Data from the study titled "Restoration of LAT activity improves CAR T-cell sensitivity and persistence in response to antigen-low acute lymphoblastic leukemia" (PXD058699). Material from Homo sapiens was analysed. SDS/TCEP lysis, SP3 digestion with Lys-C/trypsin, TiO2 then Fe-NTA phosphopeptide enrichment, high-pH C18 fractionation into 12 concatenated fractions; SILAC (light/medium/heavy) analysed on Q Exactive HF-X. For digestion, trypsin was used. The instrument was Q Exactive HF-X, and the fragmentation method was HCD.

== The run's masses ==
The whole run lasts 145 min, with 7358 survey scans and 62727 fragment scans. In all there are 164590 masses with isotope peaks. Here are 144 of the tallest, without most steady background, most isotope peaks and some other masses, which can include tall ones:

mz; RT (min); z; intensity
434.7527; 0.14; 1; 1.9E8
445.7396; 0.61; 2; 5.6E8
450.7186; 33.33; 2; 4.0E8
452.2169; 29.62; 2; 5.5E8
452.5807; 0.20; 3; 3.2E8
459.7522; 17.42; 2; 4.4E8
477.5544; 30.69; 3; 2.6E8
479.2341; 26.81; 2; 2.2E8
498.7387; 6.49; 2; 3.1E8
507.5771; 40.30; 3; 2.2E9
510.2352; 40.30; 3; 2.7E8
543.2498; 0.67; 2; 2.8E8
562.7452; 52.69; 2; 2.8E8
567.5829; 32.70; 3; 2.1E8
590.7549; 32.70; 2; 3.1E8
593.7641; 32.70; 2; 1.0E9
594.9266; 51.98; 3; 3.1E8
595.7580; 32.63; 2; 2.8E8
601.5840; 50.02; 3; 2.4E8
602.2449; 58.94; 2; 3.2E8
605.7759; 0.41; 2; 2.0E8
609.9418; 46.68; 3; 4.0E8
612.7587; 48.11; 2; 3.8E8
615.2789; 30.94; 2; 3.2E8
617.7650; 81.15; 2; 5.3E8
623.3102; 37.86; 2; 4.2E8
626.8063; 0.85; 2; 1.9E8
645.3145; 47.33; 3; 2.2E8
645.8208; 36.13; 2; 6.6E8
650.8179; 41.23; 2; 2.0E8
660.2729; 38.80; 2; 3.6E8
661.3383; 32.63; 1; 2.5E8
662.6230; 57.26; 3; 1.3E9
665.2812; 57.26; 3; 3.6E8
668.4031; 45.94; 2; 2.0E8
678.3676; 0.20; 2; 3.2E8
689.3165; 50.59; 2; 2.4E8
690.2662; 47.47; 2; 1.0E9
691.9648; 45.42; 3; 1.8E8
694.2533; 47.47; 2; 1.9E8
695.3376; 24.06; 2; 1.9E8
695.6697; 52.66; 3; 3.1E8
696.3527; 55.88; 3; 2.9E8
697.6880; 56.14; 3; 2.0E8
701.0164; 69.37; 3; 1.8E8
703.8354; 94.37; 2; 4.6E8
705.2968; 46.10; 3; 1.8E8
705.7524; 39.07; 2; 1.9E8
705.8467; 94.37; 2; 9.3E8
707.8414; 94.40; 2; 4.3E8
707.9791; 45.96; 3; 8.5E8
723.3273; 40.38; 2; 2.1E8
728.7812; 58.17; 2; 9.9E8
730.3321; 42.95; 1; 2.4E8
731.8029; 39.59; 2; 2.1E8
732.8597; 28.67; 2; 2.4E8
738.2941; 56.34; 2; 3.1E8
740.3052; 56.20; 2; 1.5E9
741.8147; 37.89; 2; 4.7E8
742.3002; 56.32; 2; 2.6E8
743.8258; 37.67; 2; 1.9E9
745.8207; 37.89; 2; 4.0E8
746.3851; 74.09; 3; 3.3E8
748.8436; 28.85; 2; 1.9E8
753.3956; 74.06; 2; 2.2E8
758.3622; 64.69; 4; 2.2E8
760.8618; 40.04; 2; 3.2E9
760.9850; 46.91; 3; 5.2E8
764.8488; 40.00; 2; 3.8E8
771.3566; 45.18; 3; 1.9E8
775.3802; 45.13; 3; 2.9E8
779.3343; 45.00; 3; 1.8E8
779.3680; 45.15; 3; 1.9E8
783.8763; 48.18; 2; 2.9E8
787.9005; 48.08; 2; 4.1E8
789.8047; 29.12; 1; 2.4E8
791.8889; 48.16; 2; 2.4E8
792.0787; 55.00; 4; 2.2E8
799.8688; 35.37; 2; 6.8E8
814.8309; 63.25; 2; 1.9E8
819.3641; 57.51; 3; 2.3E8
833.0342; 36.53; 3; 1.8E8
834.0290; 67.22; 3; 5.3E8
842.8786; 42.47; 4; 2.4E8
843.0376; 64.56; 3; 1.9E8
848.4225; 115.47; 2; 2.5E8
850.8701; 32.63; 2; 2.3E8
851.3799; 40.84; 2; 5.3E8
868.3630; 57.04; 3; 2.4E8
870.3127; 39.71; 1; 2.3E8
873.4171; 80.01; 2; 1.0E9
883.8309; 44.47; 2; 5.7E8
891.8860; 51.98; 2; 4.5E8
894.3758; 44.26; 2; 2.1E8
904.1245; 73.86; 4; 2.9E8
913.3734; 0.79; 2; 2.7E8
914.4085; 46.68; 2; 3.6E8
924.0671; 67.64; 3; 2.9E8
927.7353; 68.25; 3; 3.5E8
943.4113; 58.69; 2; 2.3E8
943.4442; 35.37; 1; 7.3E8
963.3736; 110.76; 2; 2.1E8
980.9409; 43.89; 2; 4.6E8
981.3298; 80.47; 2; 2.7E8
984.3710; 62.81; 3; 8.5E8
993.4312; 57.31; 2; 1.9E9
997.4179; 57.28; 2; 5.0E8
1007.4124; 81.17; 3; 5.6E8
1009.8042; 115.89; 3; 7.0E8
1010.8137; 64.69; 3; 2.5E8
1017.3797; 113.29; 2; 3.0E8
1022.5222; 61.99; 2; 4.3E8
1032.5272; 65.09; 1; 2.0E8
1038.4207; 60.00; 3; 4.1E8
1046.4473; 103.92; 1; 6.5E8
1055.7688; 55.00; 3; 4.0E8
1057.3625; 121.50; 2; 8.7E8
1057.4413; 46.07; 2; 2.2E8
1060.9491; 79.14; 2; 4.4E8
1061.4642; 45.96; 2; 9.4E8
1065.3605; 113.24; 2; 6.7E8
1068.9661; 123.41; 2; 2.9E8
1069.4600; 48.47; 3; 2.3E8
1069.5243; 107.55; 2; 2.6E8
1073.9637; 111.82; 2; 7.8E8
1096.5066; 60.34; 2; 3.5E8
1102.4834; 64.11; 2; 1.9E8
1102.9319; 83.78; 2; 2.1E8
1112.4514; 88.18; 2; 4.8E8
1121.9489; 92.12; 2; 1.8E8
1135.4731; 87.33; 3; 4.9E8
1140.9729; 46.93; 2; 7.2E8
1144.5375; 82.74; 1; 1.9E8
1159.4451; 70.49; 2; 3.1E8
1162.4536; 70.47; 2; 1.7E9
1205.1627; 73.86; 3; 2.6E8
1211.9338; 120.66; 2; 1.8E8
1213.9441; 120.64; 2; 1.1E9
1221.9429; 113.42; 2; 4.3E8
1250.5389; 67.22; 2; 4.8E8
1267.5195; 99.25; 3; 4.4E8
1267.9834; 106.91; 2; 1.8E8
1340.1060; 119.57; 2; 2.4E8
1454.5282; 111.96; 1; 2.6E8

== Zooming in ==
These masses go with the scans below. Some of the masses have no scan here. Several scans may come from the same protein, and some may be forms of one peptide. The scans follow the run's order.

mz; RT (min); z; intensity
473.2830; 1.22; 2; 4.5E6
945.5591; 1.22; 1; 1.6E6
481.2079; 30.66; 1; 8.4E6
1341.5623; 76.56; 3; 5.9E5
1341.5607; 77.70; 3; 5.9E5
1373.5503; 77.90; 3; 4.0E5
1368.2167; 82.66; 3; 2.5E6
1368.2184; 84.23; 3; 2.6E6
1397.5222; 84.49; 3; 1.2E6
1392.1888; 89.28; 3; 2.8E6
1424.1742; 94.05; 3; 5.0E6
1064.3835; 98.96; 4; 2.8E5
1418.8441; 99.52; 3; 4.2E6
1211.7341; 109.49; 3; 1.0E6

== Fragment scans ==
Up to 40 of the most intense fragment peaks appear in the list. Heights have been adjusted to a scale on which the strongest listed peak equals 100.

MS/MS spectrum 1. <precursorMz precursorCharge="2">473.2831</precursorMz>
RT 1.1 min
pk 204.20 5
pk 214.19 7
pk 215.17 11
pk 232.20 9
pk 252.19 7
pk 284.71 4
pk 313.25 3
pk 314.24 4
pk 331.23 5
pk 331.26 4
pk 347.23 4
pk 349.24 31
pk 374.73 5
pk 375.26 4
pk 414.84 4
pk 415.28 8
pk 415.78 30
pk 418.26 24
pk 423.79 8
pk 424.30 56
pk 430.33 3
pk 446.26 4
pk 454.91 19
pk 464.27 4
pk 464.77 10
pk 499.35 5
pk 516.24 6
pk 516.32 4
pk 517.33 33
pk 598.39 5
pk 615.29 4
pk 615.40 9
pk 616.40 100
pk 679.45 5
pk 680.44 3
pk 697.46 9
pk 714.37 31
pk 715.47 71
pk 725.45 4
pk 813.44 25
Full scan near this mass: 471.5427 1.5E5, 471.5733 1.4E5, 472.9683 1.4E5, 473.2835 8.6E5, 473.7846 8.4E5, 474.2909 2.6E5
Candidate: K(+4)VVVS(ph)PTK(+4)
How sure: strong
Assignments: 616.40: y(6)-H3PO4; 715.47: y(7)-H3PO4; 424.30: precursor-H3PO4^2; 517.33: y(5)-H3PO4; 349.24: y(3); 813.44: y(7); 418.26: y(4)-H3PO4; 215.17: b(2)-NH3; 464.77: precursor-NH3^2; 232.20: b(2); 697.46: b(7)-H3PO4; 252.19: y(2); 214.19: b(2)-H2O; 516.24: y(4); 204.20: a(2); 499.35: b(5)-H3PO4; 331.23: y(3)-H2O; 464.27: precursor-H2O^2; 331.26: b(3); 314.24: b(3)-NH3; 313.25: b(3)-H2O; 430.33: b(4)

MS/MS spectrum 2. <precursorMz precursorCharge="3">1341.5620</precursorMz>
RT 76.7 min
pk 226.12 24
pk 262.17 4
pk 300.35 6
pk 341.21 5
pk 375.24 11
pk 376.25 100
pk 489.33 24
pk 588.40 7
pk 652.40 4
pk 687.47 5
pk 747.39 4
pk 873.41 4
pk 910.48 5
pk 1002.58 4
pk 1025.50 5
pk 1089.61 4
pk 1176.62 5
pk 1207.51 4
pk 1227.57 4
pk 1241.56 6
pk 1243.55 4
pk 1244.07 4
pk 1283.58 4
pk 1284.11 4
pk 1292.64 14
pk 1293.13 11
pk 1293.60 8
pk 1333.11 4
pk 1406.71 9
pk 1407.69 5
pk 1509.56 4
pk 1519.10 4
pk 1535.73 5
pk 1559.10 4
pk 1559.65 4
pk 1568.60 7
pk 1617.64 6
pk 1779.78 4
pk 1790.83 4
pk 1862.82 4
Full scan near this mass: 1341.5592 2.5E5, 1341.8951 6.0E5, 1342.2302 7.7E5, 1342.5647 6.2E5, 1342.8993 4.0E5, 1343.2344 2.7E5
Candidate: MAPPPK(+4)EVEEDSEDEEMS(ph)EDEEDDSSGEEVVIPQK(+4)
How sure: weak
Other possibilities: MAPPPK(+4)EVEEDS(ph)EDEEMSEDEEDDSSGEEVVIPQK(+4) - weak
Too few site-determining ions to place the modification firmly.
Assignments for the first candidate: 376.25: y(3); 226.12: internal-PQ; 489.33: y(4); 1406.71: y(13); 588.40: y(5); 1535.73: y(14); 1176.62: y(11); 687.47: y(6); 1002.58: y(9); 262.17: y(2)-NH3; 652.40: internal-PPPK(+4)EV; 1227.57: b(11); 1089.61: y(10); 1779.78: y(16)

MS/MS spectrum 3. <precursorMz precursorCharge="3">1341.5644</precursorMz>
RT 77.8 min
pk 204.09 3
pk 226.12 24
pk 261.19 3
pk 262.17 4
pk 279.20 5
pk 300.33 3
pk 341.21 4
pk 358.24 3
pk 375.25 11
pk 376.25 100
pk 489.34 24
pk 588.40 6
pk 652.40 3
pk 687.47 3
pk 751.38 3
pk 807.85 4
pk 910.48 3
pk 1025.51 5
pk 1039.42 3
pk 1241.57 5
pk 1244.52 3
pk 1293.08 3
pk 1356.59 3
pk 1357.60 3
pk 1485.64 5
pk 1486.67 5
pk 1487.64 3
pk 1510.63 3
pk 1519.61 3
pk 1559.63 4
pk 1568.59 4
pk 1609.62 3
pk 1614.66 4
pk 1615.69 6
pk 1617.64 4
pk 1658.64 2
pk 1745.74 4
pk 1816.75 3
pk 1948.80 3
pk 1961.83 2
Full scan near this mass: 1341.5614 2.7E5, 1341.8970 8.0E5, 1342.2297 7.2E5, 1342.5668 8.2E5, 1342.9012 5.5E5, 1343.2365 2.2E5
Candidate: MAPPPK(+4)EVEEDSEDEEMSEDEEDDSS(ph)GEEVVIPQK(+4)
How sure: very weak
Other possibilities: MAPPPK(+4)EVEEDSEDEEMSEDEEDDS(ph)SGEEVVIPQK(+4) - very weak
Too few site-determining ions to place the modification firmly.
Assignments for the first candidate: 376.25: y(3); 489.34: y(4); 226.12: internal-PQ; 1615.69: y(14); 588.40: y(5); 1486.67: y(13); 279.20: y(2); 262.17: y(2)-NH3; 652.40: internal-PPPK(+4)EV; 358.24: y(3)-H2O; 261.19: y(2)-H2O; 687.47: y(6)

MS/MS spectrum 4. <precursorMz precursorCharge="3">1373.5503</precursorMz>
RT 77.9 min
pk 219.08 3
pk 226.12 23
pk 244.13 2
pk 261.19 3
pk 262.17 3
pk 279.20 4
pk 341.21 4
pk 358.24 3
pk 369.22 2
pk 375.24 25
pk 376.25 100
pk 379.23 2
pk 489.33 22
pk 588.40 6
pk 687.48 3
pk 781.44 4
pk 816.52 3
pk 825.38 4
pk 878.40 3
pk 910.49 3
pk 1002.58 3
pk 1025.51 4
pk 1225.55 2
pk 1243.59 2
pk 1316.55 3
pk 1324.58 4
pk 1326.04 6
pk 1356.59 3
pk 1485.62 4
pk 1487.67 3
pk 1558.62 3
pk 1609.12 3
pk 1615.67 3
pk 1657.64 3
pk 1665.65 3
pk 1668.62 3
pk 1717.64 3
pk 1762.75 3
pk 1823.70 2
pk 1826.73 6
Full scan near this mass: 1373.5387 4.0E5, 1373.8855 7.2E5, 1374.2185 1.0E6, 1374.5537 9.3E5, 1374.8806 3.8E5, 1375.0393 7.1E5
Candidate: M(ox)APPPK(+4)EVEEDS(ph)EDEEMSEDEEDDS(ph)SGEEVVIPQK(+4)
How sure: very weak
Other possibilities: M(ox)APPPK(+4)EVEEDS(ph)EDEEMSEDEEDDSS(ph)GEEVVIPQK(+4) - very weak; M(ox)APPPK(+4)EVEEDSEDEEMS(ph)EDEEDDS(ph)SGEEVVIPQK(+4) - very weak; M(ox)APPPK(+4)EVEEDSEDEEMS(ph)EDEEDDSS(ph)GEEVVIPQK(+4) - very weak
Too few site-determining ions to place the modification firmly.
Assignments for the first candidate: 376.25: y(3); 226.12: internal-PQ; 489.33: y(4); 588.40: y(5); 279.20: y(2); 262.17: y(2)-NH3; 816.52: y(7); 1002.58: y(9); 687.48: y(6); 358.24: y(3)-H2O; 219.08: b(2); 261.19: y(2)-H2O; 1243.59: b(11)

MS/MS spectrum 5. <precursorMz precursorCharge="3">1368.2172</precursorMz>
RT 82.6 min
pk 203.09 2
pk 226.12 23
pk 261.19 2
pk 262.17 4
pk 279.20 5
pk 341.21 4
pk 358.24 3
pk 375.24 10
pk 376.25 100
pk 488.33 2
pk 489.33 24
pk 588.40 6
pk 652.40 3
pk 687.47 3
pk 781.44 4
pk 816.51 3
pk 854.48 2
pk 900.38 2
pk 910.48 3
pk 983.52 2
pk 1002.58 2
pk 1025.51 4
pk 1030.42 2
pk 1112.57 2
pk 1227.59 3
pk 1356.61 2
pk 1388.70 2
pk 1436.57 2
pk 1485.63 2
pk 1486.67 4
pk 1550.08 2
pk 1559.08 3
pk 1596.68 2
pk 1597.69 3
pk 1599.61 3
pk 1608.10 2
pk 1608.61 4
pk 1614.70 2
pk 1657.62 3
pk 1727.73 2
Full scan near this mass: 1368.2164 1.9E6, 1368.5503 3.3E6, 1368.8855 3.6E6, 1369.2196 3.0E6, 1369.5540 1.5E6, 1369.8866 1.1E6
Candidate: MAPPPK(+4)EVEEDS(ph)EDEEMSEDEEDDS(ph)SGEEVVIPQK(+4)
How sure: very weak
Other possibilities: MAPPPK(+4)EVEEDS(ph)EDEEMSEDEEDDSS(ph)GEEVVIPQK(+4) - very weak; MAPPPK(+4)EVEEDSEDEEMS(ph)EDEEDDS(ph)SGEEVVIPQK(+4) - very weak; MAPPPK(+4)EVEEDSEDEEMS(ph)EDEEDDSS(ph)GEEVVIPQK(+4) - very weak
Too few site-determining ions to place the modification firmly.
Assignments for the first candidate: 376.25: y(3); 489.33: y(4); 226.12: internal-PQ; 588.40: y(5); 279.20: y(2); 262.17: y(2)-NH3; 1486.67: y(13); 652.40: internal-PPPK(+4)EV; 687.47: y(6); 358.24: y(3)-H2O; 1227.59: b(11); 1597.69: y(14)-H2O; 816.51: y(7); 1727.73: y(15)-NH3; 203.09: b(2); 261.19: y(2)-H2O; 1002.58: y(9); 854.48: b(8); 1112.57: b(10); 983.52: b(9)

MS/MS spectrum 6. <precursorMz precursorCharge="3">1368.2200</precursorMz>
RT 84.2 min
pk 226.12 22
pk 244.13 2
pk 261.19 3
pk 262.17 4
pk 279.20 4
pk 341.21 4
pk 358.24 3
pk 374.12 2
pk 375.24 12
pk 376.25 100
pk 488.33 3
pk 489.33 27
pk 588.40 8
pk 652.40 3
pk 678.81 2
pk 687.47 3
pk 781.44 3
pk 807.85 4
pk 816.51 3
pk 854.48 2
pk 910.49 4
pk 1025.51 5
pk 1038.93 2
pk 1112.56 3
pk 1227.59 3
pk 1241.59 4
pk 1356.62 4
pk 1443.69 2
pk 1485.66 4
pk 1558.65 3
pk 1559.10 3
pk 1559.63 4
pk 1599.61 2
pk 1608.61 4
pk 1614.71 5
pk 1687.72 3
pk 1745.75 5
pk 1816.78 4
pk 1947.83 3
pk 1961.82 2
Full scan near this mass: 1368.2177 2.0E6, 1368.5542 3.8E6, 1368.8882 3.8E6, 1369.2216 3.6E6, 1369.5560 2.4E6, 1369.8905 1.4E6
Candidate: MAPPPK(+4)EVEEDSEDEEMSEDEEDDS(ph)S(ph)GEEVVIPQK(+4)
How sure: very weak
Other possibilities: MAPPPK(+4)EVEEDSEDEEMS(ph)EDEEDDSS(ph)GEEVVIPQK(+4) - very weak; MAPPPK(+4)EVEEDSEDEEMS(ph)EDEEDDS(ph)SGEEVVIPQK(+4) - very weak
Too few site-determining ions to place the modification firmly.
Assignments for the first candidate: 376.25: y(3); 489.33: y(4); 226.12: internal-PQ; 588.40: y(5); 279.20: y(2); 1816.78: b(16); 262.17: y(2)-NH3; 1947.83: b(17); 687.47: y(6); 1227.59: b(11); 1687.72: b(15); 358.24: y(3)-H2O; 652.40: internal-PPPK(+4)EV; 1112.56: b(10); 816.51: y(7); 261.19: y(2)-H2O; 854.48: b(8); 374.12: internal-EED

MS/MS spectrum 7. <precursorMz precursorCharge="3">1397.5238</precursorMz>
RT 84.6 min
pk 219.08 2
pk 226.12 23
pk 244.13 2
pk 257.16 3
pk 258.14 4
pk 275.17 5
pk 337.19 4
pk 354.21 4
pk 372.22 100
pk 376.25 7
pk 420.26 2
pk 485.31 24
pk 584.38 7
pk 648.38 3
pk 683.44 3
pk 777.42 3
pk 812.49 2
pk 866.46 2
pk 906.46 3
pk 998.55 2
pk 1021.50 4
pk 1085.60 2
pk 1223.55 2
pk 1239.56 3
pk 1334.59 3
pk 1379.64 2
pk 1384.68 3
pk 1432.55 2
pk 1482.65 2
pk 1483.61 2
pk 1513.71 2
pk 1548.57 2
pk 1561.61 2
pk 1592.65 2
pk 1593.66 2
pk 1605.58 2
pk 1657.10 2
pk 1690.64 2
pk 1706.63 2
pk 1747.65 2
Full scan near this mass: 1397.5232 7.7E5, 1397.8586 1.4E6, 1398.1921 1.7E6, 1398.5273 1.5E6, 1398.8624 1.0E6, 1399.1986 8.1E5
Candidate: M(ox)APPPKEVEEDS(ph)EDEEMS(ph)EDEEDDS(ph)SGEEVVIPQK
How sure: weak
Other possibilities: M(ox)APPPKEVEEDS(ph)EDEEMS(ph)EDEEDDSS(ph)GEEVVIPQK - very weak
Too few site-determining ions to place the modification firmly.
Assignments for the first candidate: 372.22: y(3); 485.31: y(4); 226.12: internal-PQ; 584.38: y(5); 275.17: y(2); 258.14: y(2)-NH3; 354.21: y(3)-H2O; 648.38: internal-PPPKEV; 683.44: y(6); 257.16: y(2)-H2O; 1239.56: b(11); 420.26: internal-PPPK; 1482.65: y(13); 1593.66: y(14)-H2O; 1513.71: y(14)-H3PO4; 219.08: b(2); 812.49: y(7); 998.55: y(9)

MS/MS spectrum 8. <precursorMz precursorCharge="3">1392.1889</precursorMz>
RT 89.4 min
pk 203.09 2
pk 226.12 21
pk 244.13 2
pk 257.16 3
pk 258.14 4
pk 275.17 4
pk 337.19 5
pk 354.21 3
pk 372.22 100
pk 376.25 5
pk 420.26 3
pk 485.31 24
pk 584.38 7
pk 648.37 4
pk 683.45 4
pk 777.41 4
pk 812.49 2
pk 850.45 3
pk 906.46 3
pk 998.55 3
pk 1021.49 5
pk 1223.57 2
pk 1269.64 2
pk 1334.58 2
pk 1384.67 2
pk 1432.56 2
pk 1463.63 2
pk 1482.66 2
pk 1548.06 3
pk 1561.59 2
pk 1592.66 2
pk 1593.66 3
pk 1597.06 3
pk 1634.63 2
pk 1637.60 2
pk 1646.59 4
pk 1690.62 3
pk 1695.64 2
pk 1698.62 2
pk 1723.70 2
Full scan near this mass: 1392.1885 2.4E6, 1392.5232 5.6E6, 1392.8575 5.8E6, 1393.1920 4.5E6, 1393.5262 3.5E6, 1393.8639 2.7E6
Candidate: MAPPPKEVEEDS(ph)EDEEMS(ph)EDEEDDS(ph)SGEEVVIPQK
How sure: weak
Other possibilities: MAPPPKEVEEDS(ph)EDEEMS(ph)EDEEDDSS(ph)GEEVVIPQK - weak
Too few site-determining ions to place the modification firmly.
Assignments for the first candidate: 372.22: y(3); 485.31: y(4); 226.12: internal-PQ; 584.38: y(5); 275.17: y(2); 258.14: y(2)-NH3; 683.45: y(6); 648.37: internal-PPPKEV; 354.21: y(3)-H2O; 850.45: b(8); 1593.66: y(14)-H2O; 257.16: y(2)-H2O; 998.55: y(9); 420.26: internal-PPPK; 1223.57: b(11); 812.49: y(7); 1384.67: y(13)-H3PO4; 1634.63: b(14); 1269.64: y(12)-H3PO4; 1723.70: y(15)-NH3; 203.09: b(2)

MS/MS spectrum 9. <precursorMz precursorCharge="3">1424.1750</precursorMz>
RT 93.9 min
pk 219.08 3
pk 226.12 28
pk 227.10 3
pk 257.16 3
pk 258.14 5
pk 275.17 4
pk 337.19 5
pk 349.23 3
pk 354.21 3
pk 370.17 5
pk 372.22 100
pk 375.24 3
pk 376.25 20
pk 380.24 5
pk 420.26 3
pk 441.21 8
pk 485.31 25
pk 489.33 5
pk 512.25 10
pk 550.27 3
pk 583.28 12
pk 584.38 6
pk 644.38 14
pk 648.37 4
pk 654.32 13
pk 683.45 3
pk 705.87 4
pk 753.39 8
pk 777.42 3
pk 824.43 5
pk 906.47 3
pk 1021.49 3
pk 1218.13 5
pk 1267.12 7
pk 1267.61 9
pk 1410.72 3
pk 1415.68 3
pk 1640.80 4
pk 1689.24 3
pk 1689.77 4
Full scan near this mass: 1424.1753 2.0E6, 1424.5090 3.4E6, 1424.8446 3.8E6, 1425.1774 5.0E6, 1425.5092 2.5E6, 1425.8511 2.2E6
Candidate: M(ox)APPPKEVEEDS(ph)EDEEMS(ph)EDEEDDS(ph)S(ph)GEEVVIPQK
How sure: very weak
Assignments: 372.22: y(3); 226.12: internal-PQ; 485.31: y(4); 583.28: y(10)^2; 584.38: y(5); 258.14: y(2)-NH3; 275.17: y(2); 648.37: internal-PPPKEV; 354.21: y(3)-H2O; 683.45: y(6); 219.08: b(2); 420.26: internal-PPPK; 257.16: y(2)-H2O

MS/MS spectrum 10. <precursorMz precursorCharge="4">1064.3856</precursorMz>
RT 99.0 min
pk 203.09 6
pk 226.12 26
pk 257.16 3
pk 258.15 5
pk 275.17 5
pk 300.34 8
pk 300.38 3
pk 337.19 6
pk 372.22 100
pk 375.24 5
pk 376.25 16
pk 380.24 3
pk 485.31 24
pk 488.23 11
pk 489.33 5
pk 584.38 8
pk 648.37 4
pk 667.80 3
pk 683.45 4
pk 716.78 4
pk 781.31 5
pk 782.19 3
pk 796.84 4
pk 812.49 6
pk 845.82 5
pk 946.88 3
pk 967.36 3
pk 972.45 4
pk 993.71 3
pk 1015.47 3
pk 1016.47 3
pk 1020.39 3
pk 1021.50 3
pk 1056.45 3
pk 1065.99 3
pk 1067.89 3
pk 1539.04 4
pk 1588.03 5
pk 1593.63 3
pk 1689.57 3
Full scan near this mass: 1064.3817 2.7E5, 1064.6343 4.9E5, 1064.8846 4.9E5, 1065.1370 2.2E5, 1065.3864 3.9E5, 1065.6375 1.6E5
Candidate: MAPPPKEVEEDS(ph)EDEEMS(ph)EDEEDDS(ph)S(ph)GEEVVIPQK
How sure: weak
Assignments: 372.22: y(3); 226.12: internal-PQ; 485.31: y(4); 584.38: y(5); 203.09: b(2); 812.49: y(7); 275.17: y(2); 258.15: y(2)-NH3; 683.45: y(6); 648.37: internal-PPPKEV; 257.16: y(2)-H2O

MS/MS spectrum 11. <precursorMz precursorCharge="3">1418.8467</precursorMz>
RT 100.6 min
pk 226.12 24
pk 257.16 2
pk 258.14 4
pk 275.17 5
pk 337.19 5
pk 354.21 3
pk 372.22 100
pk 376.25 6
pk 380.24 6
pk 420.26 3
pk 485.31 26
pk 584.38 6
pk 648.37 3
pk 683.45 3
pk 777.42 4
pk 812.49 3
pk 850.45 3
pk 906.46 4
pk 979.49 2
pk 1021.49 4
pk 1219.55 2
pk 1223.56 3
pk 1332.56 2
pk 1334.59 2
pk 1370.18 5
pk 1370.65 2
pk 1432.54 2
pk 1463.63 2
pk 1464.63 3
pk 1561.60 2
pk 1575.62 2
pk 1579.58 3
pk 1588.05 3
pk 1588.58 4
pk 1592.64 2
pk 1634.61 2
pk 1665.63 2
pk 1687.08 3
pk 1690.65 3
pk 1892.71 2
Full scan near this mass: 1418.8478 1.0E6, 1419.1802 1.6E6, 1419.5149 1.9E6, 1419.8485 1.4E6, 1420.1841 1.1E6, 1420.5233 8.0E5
Candidate: MAPPPKEVEEDS(ph)EDEEMS(ph)EDEEDDS(ph)S(ph)GEEVVIPQK
How sure: moderate
Assignments: 372.22: y(3); 485.31: y(4); 226.12: internal-PQ; 584.38: y(5); 275.17: y(2); 258.14: y(2)-NH3; 683.45: y(6); 648.37: internal-PPPKEV; 1223.56: b(11); 354.21: y(3)-H2O; 1464.63: y(13)-H3PO4; 850.45: b(8); 812.49: y(7); 420.26: internal-PPPK; 1332.56: y(11); 257.16: y(2)-H2O; 979.49: b(9); 1892.71: b(16); 1634.61: b(14)

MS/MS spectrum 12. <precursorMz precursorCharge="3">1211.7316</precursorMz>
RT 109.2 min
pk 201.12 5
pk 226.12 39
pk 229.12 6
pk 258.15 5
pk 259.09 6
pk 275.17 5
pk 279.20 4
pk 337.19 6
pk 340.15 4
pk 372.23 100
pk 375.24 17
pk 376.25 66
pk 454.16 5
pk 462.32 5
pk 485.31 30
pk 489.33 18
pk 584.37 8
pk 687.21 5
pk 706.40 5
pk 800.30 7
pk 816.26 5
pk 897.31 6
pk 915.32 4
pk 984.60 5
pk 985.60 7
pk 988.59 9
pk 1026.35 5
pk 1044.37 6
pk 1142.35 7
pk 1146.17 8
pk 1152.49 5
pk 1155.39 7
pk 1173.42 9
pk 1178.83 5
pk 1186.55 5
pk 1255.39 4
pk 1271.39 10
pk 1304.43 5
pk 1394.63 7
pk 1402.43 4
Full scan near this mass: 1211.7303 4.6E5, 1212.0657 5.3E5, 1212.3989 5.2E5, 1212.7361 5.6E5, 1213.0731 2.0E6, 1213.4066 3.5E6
Candidate: EVEEDS(ph)EDEEMS(ph)EDEEDDS(ph)S(ph)GEEVVIPQK
How sure: moderate
Assignments: 372.23: y(3); 226.12: internal-PQ; 485.31: y(4); 1271.39: b(10); 1173.42: b(10)-H3PO4; 584.37: y(5); 1142.35: b(9); 800.30: b(7)-H3PO4; 1044.37: b(9)-H3PO4; 259.09: internal-EE; 229.12: b(2); 201.12: a(2); 275.17: y(2); 258.15: y(2)-NH3; 915.32: b(8)-H3PO4; 340.15: b(3)-H2O; 1402.43: b(11)

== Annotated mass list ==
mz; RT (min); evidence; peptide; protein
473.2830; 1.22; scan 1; K(+4)VVVS(ph)PTK(+4); NCL
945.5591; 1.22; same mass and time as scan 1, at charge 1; K(+4)VVVS(ph)PTK(+4); NCL
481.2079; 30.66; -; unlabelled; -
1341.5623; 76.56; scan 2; MAPPPK(+4)EVEEDSEDEEMS(ph)EDEEDDSSGEEVVIPQK(+4) (site uncertain); NCL
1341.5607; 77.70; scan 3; MAPPPK(+4)EVEEDSEDEEMSEDEEDDSS(ph)GEEVVIPQK(+4) (only a guess); NCL, if the peptide is right
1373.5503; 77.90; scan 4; M(ox)APPPK(+4)EVEEDS(ph)EDEEMSEDEEDDS(ph)SGEEVVIPQK(+4) (only a guess); NCL, if the peptide is right
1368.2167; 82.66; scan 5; MAPPPK(+4)EVEEDS(ph)EDEEMSEDEEDDS(ph)SGEEVVIPQK(+4) (site uncertain); NCL
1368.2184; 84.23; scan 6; MAPPPK(+4)EVEEDSEDEEMSEDEEDDS(ph)S(ph)GEEVVIPQK(+4) (site uncertain); NCL
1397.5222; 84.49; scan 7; M(ox)APPPKEVEEDS(ph)EDEEMS(ph)EDEEDDS(ph)SGEEVVIPQK (uncertain); NCL, if the peptide is right
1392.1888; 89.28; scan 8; MAPPPKEVEEDS(ph)EDEEMS(ph)EDEEDDS(ph)SGEEVVIPQK (site uncertain); NCL
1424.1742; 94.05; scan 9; M(ox)APPPKEVEEDS(ph)EDEEMS(ph)EDEEDDS(ph)S(ph)GEEVVIPQK (only a guess); NCL, if the peptide is right
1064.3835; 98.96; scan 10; MAPPPKEVEEDS(ph)EDEEMS(ph)EDEEDDS(ph)S(ph)GEEVVIPQK (only a guess); NCL, if the peptide is right
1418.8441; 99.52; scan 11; MAPPPKEVEEDS(ph)EDEEMS(ph)EDEEDDS(ph)S(ph)GEEVVIPQK (uncertain); NCL, if the peptide is right
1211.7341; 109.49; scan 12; EVEEDS(ph)EDEEMS(ph)EDEEDDS(ph)S(ph)GEEVVIPQK (uncertain); NCL, if the peptide is right

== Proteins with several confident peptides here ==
- Scans 1, 2, 5, 6 and 8: 2 peptides of Nucleolin (NCL, P19338). These scans cover residues 17-51 and 63-70 of its 710 residues. Scans 3, 4, 7, 9, 10, 11 and 12 may belong here too.